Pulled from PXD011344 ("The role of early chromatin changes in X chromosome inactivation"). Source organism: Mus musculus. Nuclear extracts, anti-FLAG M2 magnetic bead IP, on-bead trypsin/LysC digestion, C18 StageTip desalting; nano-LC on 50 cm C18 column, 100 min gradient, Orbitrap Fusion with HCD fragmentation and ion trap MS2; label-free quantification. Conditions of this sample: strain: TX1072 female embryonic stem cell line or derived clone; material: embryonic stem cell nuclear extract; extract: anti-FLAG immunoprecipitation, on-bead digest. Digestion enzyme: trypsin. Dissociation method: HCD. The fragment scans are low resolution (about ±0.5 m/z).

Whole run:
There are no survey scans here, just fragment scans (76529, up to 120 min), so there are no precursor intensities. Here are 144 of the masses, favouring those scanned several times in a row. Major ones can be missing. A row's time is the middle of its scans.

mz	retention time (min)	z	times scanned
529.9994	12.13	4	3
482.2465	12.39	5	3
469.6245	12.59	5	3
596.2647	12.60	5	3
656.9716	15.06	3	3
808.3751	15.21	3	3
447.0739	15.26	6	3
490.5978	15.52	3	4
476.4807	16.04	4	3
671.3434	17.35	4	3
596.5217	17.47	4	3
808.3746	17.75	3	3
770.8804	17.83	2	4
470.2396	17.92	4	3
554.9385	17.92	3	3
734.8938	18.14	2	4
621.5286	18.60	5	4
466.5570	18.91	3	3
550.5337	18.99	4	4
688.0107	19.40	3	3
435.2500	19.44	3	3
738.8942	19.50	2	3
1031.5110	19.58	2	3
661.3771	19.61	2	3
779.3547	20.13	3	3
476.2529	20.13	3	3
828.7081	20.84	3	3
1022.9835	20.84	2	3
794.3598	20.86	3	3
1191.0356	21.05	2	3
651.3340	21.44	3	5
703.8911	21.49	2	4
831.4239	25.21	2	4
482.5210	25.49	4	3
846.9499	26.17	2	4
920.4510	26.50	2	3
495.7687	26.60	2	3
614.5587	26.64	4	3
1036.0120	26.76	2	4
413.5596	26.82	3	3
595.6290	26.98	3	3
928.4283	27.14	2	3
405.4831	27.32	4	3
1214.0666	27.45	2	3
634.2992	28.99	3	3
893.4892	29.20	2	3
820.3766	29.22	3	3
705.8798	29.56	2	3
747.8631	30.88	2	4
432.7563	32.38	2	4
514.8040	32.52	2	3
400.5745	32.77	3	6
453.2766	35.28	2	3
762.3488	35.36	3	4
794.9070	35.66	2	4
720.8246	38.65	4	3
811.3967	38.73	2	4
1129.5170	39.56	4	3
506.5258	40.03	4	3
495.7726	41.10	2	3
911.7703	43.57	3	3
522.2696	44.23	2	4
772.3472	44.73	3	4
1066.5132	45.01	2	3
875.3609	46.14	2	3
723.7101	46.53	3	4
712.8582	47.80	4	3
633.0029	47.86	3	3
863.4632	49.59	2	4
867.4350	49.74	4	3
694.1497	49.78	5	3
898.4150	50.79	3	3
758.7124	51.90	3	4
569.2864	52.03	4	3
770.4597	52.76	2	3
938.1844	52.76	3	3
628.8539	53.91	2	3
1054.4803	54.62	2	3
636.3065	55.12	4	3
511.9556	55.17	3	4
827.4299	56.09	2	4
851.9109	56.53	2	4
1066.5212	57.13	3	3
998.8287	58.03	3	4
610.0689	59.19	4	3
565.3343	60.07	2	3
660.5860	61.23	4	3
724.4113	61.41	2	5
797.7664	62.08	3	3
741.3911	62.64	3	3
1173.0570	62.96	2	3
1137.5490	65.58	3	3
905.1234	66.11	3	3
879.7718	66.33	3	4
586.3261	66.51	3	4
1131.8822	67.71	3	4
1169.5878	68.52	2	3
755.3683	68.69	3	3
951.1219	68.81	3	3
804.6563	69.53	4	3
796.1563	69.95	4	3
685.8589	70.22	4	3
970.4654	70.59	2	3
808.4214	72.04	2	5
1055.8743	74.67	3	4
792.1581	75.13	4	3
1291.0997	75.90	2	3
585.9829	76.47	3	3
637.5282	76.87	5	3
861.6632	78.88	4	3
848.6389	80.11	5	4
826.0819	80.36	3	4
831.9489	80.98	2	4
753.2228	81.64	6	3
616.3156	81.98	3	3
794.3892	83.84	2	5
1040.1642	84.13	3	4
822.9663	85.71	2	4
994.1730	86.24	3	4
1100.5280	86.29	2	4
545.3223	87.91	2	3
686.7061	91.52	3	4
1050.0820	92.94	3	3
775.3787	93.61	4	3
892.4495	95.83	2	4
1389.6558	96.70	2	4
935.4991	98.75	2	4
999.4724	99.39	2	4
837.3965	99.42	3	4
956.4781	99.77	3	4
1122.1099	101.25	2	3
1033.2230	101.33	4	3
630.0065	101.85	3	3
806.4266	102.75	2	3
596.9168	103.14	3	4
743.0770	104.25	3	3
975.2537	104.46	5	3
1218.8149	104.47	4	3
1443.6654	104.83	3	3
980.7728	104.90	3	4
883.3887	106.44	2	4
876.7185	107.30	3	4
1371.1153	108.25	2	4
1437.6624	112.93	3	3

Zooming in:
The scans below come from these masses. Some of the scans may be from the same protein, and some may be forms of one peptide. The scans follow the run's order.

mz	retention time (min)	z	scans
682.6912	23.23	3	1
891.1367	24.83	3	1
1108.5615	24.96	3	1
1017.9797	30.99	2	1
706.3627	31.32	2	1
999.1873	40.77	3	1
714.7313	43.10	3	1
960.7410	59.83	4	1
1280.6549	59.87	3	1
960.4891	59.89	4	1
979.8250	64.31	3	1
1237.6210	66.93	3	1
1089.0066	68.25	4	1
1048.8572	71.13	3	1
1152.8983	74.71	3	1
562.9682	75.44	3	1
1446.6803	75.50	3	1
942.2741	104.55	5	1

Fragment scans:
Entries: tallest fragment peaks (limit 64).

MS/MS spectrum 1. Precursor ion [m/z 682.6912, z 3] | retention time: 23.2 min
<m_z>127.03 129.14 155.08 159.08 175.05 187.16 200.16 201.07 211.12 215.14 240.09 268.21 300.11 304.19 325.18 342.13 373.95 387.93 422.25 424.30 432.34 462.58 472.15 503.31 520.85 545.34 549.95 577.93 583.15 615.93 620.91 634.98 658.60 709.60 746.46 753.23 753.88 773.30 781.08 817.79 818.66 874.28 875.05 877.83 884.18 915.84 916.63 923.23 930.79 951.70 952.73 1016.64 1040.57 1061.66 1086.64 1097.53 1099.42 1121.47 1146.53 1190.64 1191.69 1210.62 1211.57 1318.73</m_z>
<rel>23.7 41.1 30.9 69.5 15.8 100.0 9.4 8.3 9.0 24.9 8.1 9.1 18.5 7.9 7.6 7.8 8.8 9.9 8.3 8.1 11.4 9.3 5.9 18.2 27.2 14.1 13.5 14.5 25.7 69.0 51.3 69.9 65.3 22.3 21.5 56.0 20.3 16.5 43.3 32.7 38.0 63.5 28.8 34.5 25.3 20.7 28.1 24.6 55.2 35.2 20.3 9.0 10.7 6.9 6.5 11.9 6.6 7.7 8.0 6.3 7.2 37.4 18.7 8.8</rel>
Top candidate: SVLWNQKETLTNEAKER
Estimated confidence: 99%
Peaks accounted for:
175.05: y1
304.19: y2
432.34: y3
503.31: y4
746.46: y6
373.95: y6++
424.30: y7++
1061.66: y9
1190.64: y10
1318.73: y11
781.08: y13++
874.28: y14++
930.79: y15++
620.91: y15+++
187.16: b2
300.11: b3
1086.64: b9
583.15: y14+++ or b5-NH3
159.08: immonium W

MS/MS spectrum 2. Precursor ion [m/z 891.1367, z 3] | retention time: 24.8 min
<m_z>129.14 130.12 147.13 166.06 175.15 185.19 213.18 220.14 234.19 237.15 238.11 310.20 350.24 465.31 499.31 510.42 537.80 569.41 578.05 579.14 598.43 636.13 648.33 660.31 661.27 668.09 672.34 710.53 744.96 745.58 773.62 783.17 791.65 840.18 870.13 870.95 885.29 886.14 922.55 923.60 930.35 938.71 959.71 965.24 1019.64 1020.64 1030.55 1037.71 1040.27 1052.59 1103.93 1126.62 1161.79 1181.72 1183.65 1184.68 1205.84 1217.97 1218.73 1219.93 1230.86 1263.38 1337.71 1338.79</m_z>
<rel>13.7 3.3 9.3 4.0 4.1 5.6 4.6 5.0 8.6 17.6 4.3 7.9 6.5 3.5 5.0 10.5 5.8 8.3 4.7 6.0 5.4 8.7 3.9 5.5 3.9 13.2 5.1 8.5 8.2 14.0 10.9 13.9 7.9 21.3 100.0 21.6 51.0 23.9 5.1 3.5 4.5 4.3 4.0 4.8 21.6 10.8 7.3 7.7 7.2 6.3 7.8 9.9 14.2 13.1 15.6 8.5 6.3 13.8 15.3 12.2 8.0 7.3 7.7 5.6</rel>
Top candidate: IVAERPGTNSTGPGPM[+15.9949]APPRAPGPLSK
Estimated confidence: 99%
Peaks accounted for:
147.13: y1
234.19: y2
598.43: y6
922.55: y9
1019.64: y10
668.09: y13++
744.96: y15++
773.62: y16++
213.18: b2
569.41: b5
1126.62: b11
1183.65: b12
1337.71: b14
791.65: b16++
1037.71: b21++
1263.38: b26++
129.14: y1-H2O
648.33: b6-H2O
185.19: a2
885.29: precursor-H2O+++
923.60: y9 isotope
1020.64: y10 isotope
1184.68: b12 isotope
1338.79: b14 isotope

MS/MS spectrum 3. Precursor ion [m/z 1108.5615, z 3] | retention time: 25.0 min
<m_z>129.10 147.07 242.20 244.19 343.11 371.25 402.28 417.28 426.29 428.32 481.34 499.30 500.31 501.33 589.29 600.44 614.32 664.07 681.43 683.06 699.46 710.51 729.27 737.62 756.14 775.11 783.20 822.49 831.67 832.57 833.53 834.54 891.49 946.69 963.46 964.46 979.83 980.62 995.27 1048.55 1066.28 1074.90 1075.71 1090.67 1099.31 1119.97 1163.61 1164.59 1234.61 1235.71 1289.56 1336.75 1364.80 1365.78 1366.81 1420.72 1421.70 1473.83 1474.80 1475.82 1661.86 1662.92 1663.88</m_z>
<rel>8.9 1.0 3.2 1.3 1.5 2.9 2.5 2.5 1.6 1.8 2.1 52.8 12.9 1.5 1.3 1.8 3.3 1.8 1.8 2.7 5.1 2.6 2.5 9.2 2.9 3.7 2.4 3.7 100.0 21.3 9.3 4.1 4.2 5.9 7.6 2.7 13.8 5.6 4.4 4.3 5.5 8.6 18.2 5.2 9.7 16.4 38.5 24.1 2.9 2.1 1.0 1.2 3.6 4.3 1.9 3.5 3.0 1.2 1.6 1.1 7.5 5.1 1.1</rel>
Top candidate: KM[+31.9898]TAELQVQLMNELLSDNDALTKAVGMATR
Estimated confidence: 20%
Next best: KMTAELQVQLM[+31.9898]NELLSDNDALTKAVGMATR 5%
Too few site-determining ions to place the modification firmly.
Peaks accounted for, taking the likeliest candidate:
417.28: y8++
1075.71: y20++
710.51: b12++
775.11: b13++
1661.86: b14
831.67: b14++
979.83: b17-H2O++

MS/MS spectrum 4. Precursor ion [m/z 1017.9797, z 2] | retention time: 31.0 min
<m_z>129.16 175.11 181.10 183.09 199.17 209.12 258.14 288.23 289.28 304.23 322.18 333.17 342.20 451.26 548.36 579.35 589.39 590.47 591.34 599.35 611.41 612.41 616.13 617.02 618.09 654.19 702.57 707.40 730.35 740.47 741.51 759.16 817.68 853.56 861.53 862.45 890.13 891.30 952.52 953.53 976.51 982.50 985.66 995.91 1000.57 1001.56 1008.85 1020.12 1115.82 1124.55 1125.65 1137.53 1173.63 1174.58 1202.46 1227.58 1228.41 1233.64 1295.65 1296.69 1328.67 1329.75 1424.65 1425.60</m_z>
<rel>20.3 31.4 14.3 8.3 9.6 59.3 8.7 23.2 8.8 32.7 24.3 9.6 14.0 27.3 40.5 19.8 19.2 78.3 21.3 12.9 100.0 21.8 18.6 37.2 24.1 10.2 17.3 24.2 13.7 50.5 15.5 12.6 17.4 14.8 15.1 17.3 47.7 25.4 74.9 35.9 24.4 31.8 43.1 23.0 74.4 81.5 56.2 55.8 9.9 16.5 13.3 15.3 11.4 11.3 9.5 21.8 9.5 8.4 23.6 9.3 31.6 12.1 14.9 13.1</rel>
Top candidate: HALEQQTCATPDEPPELR
Estimated confidence: 99%
Peaks accounted for:
175.11: y1
288.23: y2
611.41: y5
740.47: y6
952.52: y8
1124.55: y10
1227.58: y11
1328.67: y12
209.12: b2
322.18: b3
451.26: b4
579.35: b5
707.40: b6
982.50: b9
1295.65: b12
1424.65: b13
304.23: b3-H2O
181.10: a2
1008.85: precursor-H2O++
612.41: y5 isotope
741.51: y6 isotope
953.53: y8 isotope
1125.65: y10 isotope
1228.41: y11 isotope
1296.69: b12 isotope
1329.75: y12 isotope
1425.60: b13 isotope

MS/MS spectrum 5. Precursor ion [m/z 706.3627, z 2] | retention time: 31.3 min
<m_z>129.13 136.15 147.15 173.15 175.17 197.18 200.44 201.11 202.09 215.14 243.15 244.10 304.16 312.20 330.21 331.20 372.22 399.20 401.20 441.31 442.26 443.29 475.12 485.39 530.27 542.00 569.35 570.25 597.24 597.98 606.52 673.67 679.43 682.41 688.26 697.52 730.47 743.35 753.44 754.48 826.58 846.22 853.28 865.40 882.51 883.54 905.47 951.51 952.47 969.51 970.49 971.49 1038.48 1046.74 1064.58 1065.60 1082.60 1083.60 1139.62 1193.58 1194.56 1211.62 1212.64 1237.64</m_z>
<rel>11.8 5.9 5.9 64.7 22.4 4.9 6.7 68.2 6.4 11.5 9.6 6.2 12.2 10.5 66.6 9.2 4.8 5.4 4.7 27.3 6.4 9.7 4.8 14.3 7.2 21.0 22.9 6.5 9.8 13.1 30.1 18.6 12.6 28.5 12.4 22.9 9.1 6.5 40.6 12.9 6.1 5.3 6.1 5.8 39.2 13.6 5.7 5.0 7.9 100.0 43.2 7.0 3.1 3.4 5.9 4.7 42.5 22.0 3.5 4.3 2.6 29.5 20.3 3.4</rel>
Top candidate: SLELSEALQHER
Estimated confidence: 99%
Peaks accounted for:
175.17: y1
304.16: y2
441.31: y3
569.35: y4
682.41: y5
753.44: y6
882.51: y7
969.51: y8
485.39: y8++
1082.60: y9
542.00: y9++
1211.62: y10
606.52: y10++
201.11: b2
330.21: b3
443.29: b4
530.27: b5
730.47: b7
971.49: b9
1237.64: b11
865.40: y7-NH3
951.51: y8-H2O
952.47: y8-NH3
1064.58: y9-H2O
1193.58: y10-H2O
312.20: b3-H2O
173.15: a2
697.52: precursor-H2O++
442.26: y3 isotope
570.25: y4 isotope
754.48: y6 isotope
883.54: y7 isotope
970.49: y8 isotope
1083.60: y9 isotope
1212.64: y10 isotope

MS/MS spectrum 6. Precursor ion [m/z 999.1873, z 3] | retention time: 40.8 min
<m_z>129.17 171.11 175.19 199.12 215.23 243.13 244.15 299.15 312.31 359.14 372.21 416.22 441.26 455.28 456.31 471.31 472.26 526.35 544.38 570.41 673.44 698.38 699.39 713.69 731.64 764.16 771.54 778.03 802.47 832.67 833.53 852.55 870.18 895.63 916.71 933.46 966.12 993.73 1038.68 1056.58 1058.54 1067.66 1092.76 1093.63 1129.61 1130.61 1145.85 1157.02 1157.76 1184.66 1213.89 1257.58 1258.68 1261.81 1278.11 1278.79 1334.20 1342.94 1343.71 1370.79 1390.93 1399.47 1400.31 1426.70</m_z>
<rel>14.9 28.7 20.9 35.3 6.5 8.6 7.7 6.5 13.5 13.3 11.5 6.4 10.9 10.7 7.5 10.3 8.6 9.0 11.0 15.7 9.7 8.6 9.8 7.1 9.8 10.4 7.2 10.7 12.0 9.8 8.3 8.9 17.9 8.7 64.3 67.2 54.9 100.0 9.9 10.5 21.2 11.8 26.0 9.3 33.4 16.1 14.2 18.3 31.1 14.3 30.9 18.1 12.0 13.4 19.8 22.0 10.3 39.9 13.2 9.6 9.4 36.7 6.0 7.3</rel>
Top candidate: VVLEELESERGKGQALQAQQEEQQLR
Estimated confidence: 99%
Peaks accounted for:
175.19: y1
416.22: y3
544.38: y4
673.44: y5
802.47: y6
1058.54: y8
1129.61: y9
1257.58: y10
1370.79: y11
1092.76: y19++
1157.02: y20++
1213.89: y21++
1278.11: y22++
852.55: y22+++
1342.94: y23++
895.63: y23+++
1399.47: y24++
933.46: y24+++
966.12: y25+++
199.12: b2
312.31: b3
441.26: b4
570.41: b5
1184.66: b10
1426.70: b13
713.69: b13++
778.03: b14++
870.18: b16++
526.35: y4-H2O
171.11: a2
1130.61: y9 isotope
1258.68: y10 isotope

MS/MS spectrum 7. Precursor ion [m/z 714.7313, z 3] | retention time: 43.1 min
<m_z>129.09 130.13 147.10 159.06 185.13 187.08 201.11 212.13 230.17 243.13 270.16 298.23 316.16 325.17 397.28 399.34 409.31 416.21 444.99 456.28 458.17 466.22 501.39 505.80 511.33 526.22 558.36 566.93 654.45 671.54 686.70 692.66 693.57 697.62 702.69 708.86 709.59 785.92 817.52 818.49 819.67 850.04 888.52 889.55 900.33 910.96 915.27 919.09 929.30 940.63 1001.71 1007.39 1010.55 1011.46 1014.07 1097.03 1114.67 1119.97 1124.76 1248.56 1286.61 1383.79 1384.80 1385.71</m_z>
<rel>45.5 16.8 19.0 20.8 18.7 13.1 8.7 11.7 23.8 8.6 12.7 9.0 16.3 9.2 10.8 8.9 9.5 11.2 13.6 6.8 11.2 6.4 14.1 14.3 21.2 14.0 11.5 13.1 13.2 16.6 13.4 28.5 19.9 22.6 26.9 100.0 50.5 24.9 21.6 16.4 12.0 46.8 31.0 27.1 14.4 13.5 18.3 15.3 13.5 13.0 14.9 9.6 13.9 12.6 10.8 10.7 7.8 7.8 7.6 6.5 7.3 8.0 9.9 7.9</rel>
Top candidate: QTITKWPGDILAYKEHLK picked at isotope +1
Estimated confidence: 99%
Peaks accounted for:
147.10: y1
397.28: y3
526.22: y4
654.45: y5
817.52: y6
409.31: y6++
888.52: y7
444.99: y7++
1001.71: y8
501.39: y8++
1114.67: y9
1286.61: y11
1383.79: y12
692.66: y12++
785.92: y13++
566.93: y14+++
900.33: y15++
1007.39: y17++
230.17: b2
129.09: y1-H2O
212.13: b2-H2O
325.17: b3-H2O
1010.55: b9-NH3
708.86: precursor-H2O+++
159.06: immonium W

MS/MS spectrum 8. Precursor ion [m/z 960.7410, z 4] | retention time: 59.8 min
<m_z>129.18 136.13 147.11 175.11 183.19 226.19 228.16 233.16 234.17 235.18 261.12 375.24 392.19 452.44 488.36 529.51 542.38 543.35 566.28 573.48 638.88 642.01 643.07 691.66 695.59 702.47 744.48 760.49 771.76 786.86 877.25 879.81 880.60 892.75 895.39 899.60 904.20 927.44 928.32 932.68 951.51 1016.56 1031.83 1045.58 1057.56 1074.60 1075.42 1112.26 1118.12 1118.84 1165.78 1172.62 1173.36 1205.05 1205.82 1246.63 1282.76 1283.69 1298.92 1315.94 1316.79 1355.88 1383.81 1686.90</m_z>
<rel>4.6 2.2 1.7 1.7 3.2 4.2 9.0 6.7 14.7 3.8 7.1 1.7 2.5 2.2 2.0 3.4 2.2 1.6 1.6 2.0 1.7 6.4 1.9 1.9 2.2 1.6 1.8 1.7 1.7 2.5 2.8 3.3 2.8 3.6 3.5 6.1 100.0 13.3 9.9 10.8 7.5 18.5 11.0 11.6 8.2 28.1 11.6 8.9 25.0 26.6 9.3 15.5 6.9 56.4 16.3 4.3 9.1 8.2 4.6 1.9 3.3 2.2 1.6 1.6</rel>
Top candidate: INPYMSSPCHIEMILTEKEQIVPKPEEEVAQKK picked at isotope +1
Estimated confidence: 85%
Peaks accounted for:
147.11: y1
573.48: y5
702.47: y6
1057.56: y9
529.51: y9++
1282.76: y11
642.01: y11++
1112.26: y19++
1298.92: y22++
904.20: y23+++
1016.56: y26+++
1045.58: y27+++
1074.60: y28+++
1118.12: y29+++
1172.62: y30+++
1205.05: y31+++
228.16: b2
488.36: b4
1173.36: b20++
129.18: y1-H2O
136.13: immonium Y
1283.69: y11 isotope

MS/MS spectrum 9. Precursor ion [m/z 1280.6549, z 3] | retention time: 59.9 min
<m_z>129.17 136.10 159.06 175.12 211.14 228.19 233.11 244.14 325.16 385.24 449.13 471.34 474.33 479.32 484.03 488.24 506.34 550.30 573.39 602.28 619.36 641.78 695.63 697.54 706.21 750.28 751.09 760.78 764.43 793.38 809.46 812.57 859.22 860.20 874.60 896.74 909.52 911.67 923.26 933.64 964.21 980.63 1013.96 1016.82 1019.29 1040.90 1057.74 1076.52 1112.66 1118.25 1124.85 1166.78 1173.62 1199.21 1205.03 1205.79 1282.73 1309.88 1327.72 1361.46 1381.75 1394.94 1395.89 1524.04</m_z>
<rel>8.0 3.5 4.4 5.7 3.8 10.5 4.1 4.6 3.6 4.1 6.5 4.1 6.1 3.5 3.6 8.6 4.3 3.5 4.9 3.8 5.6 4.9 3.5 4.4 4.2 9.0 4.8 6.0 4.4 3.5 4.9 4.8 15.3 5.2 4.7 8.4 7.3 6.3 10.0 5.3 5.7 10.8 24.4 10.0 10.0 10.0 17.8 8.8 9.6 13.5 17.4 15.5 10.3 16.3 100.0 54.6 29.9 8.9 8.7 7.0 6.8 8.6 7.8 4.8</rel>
Top candidate: INPYMSSPCHIEMILTEKEQIVPKPEEEVAQKK picked at isotope +1
Estimated confidence: 85%
Peaks accounted for:
474.33: y4
573.39: y5
1057.74: y9
1282.73: y11
1381.75: y12
1524.04: y26++
1118.25: y29+++
1205.03: y31+++
228.19: b2
325.16: b3
488.24: b4
619.36: b5
706.21: b6
793.38: b7
980.63: b17++
1327.72: b23++
129.17: y1-H2O
385.24: y3-H2O
211.14: b2-NH3
471.34: b4-NH3
602.28: b5-NH3
136.10: immonium Y

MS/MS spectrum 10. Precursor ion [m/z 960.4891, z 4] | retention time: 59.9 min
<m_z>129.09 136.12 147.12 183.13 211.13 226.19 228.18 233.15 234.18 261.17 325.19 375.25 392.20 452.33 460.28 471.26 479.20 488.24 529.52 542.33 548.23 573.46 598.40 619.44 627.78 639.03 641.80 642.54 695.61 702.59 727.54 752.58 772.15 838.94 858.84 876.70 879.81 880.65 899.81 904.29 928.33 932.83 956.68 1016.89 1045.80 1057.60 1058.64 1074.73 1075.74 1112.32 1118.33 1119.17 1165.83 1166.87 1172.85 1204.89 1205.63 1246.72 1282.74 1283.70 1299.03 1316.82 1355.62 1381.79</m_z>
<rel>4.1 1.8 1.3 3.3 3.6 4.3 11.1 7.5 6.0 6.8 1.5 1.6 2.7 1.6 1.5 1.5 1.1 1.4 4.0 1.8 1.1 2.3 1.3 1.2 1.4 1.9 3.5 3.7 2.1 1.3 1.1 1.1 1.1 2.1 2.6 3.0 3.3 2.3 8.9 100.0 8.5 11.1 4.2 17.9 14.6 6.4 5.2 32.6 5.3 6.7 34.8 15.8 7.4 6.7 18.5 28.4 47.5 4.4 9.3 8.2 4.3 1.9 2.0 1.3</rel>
Top candidate: INPYMSSPCHIEMILTEKEQIVPKPEEEVAQKK
Estimated confidence: 99%
Peaks accounted for:
573.46: y5
1057.60: y9
529.52: y9++
1282.74: y11
641.80: y11++
876.70: y15++
1299.03: y22++
904.29: y23+++
1118.33: y29+++
1204.89: y31+++
228.18: b2
928.33: b24+++
129.09: y1-H2O
211.13: b2-NH3
1058.64: y9 isotope
1283.70: y11 isotope

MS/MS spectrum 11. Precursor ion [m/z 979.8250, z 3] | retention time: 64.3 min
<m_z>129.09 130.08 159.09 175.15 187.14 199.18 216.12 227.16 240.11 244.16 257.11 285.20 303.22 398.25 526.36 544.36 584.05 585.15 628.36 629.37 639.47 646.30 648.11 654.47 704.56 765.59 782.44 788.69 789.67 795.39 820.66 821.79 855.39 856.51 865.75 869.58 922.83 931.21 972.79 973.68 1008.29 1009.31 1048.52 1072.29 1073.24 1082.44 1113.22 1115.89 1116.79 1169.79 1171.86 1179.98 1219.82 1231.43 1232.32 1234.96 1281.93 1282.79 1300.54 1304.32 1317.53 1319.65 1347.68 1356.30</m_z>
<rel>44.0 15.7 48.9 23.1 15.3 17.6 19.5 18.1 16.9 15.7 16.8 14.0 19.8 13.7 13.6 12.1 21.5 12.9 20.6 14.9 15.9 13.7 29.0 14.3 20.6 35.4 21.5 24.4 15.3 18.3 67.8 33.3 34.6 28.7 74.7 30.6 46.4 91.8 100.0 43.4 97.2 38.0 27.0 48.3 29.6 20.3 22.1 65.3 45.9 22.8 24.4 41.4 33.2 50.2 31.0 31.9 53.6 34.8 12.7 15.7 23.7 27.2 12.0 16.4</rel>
Top candidate: not identified

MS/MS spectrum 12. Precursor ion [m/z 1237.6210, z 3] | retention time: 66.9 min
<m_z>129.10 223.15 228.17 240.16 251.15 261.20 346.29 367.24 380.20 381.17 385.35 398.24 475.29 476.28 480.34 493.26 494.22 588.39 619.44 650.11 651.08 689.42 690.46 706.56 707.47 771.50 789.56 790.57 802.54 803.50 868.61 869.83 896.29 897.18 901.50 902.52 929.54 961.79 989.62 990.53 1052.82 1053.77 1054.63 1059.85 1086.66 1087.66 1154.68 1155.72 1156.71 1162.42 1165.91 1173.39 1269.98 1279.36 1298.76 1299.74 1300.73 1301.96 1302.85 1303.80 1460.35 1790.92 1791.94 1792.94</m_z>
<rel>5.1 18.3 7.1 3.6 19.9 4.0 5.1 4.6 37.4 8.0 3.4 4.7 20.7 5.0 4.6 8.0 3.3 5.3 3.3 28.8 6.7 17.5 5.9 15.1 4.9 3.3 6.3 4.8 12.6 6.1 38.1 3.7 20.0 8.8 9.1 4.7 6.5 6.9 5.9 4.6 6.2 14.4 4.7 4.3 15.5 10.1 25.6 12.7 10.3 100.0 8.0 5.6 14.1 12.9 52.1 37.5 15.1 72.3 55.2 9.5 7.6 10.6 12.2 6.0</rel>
Against scan 10, the neutral mass is about 128.09 Da lighter. Recurring here: scan 10's b2. Shifted by that mass: scan 10's y9 to 929.54 (y8 here), y11 to 1154.68 (y10 here).
Top candidate: INPYMSSPCHIEMILTEKEQIVPKPEEEVAQK
Estimated confidence: 90%
Peaks accounted for:
346.29: y3
223.15: y4++
929.54: y8
1154.68: y10
228.17: b2
619.44: b5
706.56: b6
1173.39: b20++
1279.36: b22++
129.10: y1-H2O
689.42: b6-NH3
1269.98: b22-H2O++
690.46: b6-NH3 isotope
707.47: b6 isotope
1155.72: y10 isotope

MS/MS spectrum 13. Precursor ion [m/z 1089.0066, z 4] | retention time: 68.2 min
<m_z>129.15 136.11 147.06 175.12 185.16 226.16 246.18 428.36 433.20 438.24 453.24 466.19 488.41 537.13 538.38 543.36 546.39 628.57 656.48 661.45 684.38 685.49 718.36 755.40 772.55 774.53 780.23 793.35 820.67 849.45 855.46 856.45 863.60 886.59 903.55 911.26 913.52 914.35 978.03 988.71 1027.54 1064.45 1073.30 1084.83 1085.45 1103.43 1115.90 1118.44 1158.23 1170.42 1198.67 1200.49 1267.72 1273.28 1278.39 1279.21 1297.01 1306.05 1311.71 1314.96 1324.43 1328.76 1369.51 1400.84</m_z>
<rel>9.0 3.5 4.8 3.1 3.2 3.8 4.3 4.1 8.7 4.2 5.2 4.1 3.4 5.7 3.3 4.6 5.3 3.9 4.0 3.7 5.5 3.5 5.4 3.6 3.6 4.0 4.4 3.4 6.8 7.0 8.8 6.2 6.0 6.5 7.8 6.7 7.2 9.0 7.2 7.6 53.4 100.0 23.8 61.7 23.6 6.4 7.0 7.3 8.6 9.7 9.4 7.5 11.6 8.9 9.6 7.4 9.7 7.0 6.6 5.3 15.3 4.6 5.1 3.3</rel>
Top candidate: EGAAHAFAQYNM[+15.9949]DQFTPVKIEGYDDQVLITEHGDLGNSR
Estimated confidence: 99%
Peaks accounted for:
175.12: y1
433.20: y4
546.39: y5
661.45: y6
718.36: y7
855.46: y8
428.36: y8++
1085.45: y10
543.36: y10++
1198.67: y11
1311.71: y12
1278.39: y23++
1328.76: y24++
1273.28: y33+++
1297.01: y34+++
466.19: b5
537.13: b6
684.38: b7
755.40: b8
849.45: b15++
1084.83: precursor-H2O++++
136.11: immonium Y
856.45: y8 isotope

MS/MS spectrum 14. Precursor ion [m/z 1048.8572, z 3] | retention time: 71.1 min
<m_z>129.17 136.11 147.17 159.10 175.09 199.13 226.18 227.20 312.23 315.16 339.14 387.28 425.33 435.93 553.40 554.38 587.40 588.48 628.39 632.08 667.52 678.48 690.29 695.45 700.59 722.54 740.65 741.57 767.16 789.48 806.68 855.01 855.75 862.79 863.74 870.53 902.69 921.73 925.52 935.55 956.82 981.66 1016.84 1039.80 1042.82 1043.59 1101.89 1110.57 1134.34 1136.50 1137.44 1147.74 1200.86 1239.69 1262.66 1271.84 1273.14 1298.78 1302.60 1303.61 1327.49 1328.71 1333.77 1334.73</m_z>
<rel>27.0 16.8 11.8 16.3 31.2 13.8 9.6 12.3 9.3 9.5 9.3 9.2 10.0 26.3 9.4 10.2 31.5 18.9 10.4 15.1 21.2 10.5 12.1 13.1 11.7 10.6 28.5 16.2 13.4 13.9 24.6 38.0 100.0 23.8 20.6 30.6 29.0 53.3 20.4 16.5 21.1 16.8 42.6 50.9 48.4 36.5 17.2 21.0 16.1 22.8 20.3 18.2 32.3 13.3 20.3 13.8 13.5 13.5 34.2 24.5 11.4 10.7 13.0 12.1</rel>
Top candidate: TNREELNGSWDPVLAQASHLEELEHLR picked at isotope +1
Estimated confidence: 85%
Next best: TNREELN[+0.9840]GSWDPVLAQASHLEELEHLR 10%
The 1 Da shift has two readings: isotope or deamidation.
Peaks accounted for, taking the likeliest candidate:
175.09: y1
425.33: y3
554.38: y4
925.52: y7
1262.66: y10
632.08: y10++
1333.77: y11
767.16: y13++
921.73: y16++
1200.86: y21++
1302.60: b11
700.59: b12++
806.68: b14++
199.13: b2-NH3
667.52: y5 or y11++
1042.82: precursor-H2O+++
159.10: immonium W
1303.61: b11 isotope
1334.73: y11 isotope

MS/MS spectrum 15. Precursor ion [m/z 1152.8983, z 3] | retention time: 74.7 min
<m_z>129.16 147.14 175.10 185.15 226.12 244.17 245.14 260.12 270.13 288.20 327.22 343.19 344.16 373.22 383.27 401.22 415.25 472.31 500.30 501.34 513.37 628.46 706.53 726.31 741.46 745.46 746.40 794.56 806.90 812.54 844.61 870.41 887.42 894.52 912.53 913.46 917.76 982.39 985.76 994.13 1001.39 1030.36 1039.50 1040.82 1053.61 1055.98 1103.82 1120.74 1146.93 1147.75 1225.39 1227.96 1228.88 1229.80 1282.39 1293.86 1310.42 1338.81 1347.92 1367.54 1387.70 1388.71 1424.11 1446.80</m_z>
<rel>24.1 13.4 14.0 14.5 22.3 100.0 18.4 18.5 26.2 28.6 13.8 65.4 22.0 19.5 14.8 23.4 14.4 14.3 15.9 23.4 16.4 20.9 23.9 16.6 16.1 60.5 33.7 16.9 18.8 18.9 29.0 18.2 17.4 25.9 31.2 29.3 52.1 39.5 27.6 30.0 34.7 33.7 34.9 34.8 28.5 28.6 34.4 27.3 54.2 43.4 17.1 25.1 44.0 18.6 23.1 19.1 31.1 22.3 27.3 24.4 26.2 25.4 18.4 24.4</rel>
Top candidate: GWVLGPNNYYSFASQQQKPEDSTIPSTELAK picked at isotope +1
Estimated confidence: 70%
Next best: GWVLGPNNYYSFASQQ[+0.9840]QKPEDSTIPSTELAK 5%; GWVLGPNNYYSFASQQQ[+0.9840]KPEDSTIPSTELAK 5%
Peaks accounted for, taking the likeliest candidate:
147.14: y1
745.46: y7
373.22: y7++
1387.70: y13
994.13: y18++
1227.96: y22++
1424.11: y25++
244.17: b2
343.19: b3
513.37: b5
1001.39: b9
129.16: y1-H2O
226.12: b2-H2O
706.53: b7-H2O
746.40: y7 isotope
1388.71: y13 isotope

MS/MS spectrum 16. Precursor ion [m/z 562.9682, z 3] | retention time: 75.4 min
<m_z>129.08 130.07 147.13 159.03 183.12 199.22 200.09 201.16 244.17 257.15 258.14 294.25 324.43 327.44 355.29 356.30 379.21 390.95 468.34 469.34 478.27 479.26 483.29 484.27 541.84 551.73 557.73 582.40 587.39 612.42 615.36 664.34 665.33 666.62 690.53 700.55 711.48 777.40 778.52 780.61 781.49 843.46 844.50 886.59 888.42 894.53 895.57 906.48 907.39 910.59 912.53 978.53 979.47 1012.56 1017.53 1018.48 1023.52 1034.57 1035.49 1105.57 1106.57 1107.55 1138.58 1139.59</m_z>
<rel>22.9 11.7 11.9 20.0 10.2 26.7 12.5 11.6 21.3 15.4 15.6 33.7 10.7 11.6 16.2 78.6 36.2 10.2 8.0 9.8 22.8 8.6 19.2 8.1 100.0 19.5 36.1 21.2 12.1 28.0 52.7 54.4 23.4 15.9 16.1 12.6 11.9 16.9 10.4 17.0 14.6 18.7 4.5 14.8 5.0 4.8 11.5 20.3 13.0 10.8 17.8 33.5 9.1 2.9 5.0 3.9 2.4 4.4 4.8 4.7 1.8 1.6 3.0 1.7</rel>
Top candidate: LIQQVAQEIWVCEK
Estimated confidence: 99%
Peaks accounted for:
147.13: y1
379.21: y3
478.27: y4
664.34: y5
777.40: y6
906.48: y7
1034.57: y8
1105.57: y9
355.29: b3
483.29: b4
582.40: b5
910.59: b8
1023.52: b9
258.14: y2-H2O
888.42: y7-H2O
1017.53: y8-NH3
199.22: a2
159.03: immonium W
479.26: y4 isotope
484.27: b4 isotope
665.33: y5 isotope
778.52: y6 isotope
907.39: y7 isotope
1018.48: y8-NH3 isotope
1106.57: y9 isotope

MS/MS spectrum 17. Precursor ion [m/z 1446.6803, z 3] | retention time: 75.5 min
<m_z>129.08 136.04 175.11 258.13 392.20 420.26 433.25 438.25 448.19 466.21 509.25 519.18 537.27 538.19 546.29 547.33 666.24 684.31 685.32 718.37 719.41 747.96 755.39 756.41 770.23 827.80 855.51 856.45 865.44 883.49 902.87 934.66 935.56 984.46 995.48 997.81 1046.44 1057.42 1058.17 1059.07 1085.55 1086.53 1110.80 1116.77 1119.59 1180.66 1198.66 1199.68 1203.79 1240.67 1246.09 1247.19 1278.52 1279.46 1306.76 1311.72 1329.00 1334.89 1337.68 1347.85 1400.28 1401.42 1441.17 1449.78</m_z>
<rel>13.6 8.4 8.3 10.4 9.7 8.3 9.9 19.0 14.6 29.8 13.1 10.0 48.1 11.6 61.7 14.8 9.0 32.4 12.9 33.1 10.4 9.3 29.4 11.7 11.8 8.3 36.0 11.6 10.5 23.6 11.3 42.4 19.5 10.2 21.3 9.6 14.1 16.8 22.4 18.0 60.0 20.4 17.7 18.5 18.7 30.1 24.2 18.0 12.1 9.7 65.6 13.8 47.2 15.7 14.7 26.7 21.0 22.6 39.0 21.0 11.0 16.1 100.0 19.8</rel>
Relative to scan 13, this peptide measures about 14.98 Da lighter. The peaks in common include that scan's y4, y5, y7, y8, y10, y11, y12 and y23++.
Top candidate: EGAAHAFAQYNMDQFTPVKIEGYDDQ[+0.9840]VLITEHGDLGNSR
Estimated confidence: 55%
Next best: EGAAHAFAQYNMDQFTPVKIEGYDDQVLITEHGDLGNSR picked at isotope +1 40%
The 1 Da shift has two readings: isotope or deamidation.
Peaks accounted for, taking the likeliest candidate:
175.11: y1
433.25: y4
546.29: y5
718.37: y7
855.51: y8
984.46: y9
1085.55: y10
1198.66: y11
1311.72: y12
995.48: y18++
1116.77: y20++
1180.66: y21++
1278.52: y23++
1337.68: y35+++
258.13: b3
466.21: b5
537.27: b6
684.31: b7
755.39: b8
883.49: b9
1046.44: b10
1110.80: b20++
1203.79: b22++
1400.28: b25++
448.19: b5-H2O
519.18: b6-H2O
666.24: b7-H2O
865.44: b9-H2O
438.25: a5
509.25: a6
136.04: immonium Y
538.19: b6 isotope
547.33: y5 isotope
685.32: b7 isotope
719.41: y7 isotope
756.41: b8 isotope
856.45: y8 isotope
1086.53: y10 isotope
1199.68: y11 isotope

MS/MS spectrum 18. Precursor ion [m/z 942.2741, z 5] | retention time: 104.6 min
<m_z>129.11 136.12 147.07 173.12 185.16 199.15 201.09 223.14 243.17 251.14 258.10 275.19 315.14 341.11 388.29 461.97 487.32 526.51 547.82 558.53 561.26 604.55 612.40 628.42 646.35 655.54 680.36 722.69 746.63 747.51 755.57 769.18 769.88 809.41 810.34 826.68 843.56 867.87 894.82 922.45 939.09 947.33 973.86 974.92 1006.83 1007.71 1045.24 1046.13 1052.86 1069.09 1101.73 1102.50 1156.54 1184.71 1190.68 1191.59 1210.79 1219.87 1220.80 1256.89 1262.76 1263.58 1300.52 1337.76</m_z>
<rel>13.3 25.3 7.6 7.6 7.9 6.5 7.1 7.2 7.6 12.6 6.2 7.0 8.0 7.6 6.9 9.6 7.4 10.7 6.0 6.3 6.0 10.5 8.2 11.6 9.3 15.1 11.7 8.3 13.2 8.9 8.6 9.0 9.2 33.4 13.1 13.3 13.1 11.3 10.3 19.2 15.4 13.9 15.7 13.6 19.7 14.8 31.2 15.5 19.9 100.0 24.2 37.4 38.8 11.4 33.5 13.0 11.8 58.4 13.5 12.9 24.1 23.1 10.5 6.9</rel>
Top candidate: HLSNLDELESCYVADVQTIRDEHQQALELLRAELEEQLQK picked at isotope +1
Estimated confidence: 80%
Next best: HLSNLDELESCYVADVQTIRDEHQQALELLRAELEEQ[+0.9840]LQK 5%
The 1 Da shift has two readings: isotope or deamidation.
Peaks accounted for, taking the likeliest candidate:
147.07: y1
275.19: y2
388.29: y3
1210.79: y20++
973.86: y24+++
1006.83: y25+++
1045.24: y26+++
1101.73: y28+++
1190.68: y30+++
251.14: b2
680.36: b6
809.41: b7
922.45: b8
461.97: b8++
526.51: b9++
894.82: b16++
129.11: y1-H2O
258.10: y2-NH3
628.42: y5-NH3
223.14: a2
136.12: immonium Y
810.34: b7 isotope

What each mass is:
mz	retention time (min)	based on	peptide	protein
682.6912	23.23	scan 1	SVLWNQKETLTNEAKER	Pcnt
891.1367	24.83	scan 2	IVAERPGTNSTGPGPM[+15.9949]APPRAPGPLSK	Trim28
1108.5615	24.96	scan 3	KM[+31.9898]TAELQVQLMNELLSDNDALTKAVGMATR (only a guess)	Pcnt, if the peptide is right
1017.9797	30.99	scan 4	HALEQQTCATPDEPPELR	Pcnt
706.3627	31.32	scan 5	SLELSEALQHER	Pcnt
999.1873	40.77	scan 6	VVLEELESERGKGQALQAQQEEQQLR	Pcnt
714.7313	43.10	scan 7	QTITKWPGDILAYKEHLK picked at isotope +1	Abcf2
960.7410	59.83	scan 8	INPYMSSPCHIEMILTEKEQIVPKPEEEVAQKK picked at isotope +1	Rpl17
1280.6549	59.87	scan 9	INPYMSSPCHIEMILTEKEQIVPKPEEEVAQKK picked at isotope +1	Rpl17
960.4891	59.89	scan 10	INPYMSSPCHIEMILTEKEQIVPKPEEEVAQKK	Rpl17
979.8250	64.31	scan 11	unlabelled	-
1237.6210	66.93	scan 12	INPYMSSPCHIEMILTEKEQIVPKPEEEVAQK	Rpl17
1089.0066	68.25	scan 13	EGAAHAFAQYNM[+15.9949]DQFTPVKIEGYDDQVLITEHGDLGNSR	Capza1
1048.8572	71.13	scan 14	TNREELNGSWDPVLAQASHLEELEHLR picked at isotope +1	Pcnt
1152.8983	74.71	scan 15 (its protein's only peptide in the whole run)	GWVLGPNNYYSFASQQQKPEDSTIPSTELAK picked at isotope +1 (modification uncertain)	Psmd8 (rests on one peptide)
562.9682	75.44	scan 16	LIQQVAQEIWVCEK	Abcf2
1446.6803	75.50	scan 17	EGAAHAFAQYNMDQFTPVKIEGYDDQ[+0.9840]VLITEHGDLGNSR (uncertain)	Capza1
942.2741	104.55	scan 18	HLSNLDELESCYVADVQTIRDEHQQALELLRAELEEQLQK picked at isotope +1 (uncertain)	Pcnt

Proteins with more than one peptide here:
- Scans 1, 4, 5, 6, 14 and 18: 6 peptides of Pericentrin (Pcnt, P48725). These scans cover residues 352-378, 715-754, 1164-1180, 1628-1645, 2291-2316 and 2395-2406 of its 2898 residues. Scan 3 may belong here too.
- Scans 7 and 16: 2 peptides of ATP-binding cassette sub-family F member 2 (Abcf2, Q99LE6). These scans cover residues 580-611 of its 628 residues.
- Scans 8, 9, 10 and 12: 2 peptides of Large ribosomal subunit protein uL22 (Rpl17, Q9CPR4). These scans cover residues 136-168 of its 184 residues.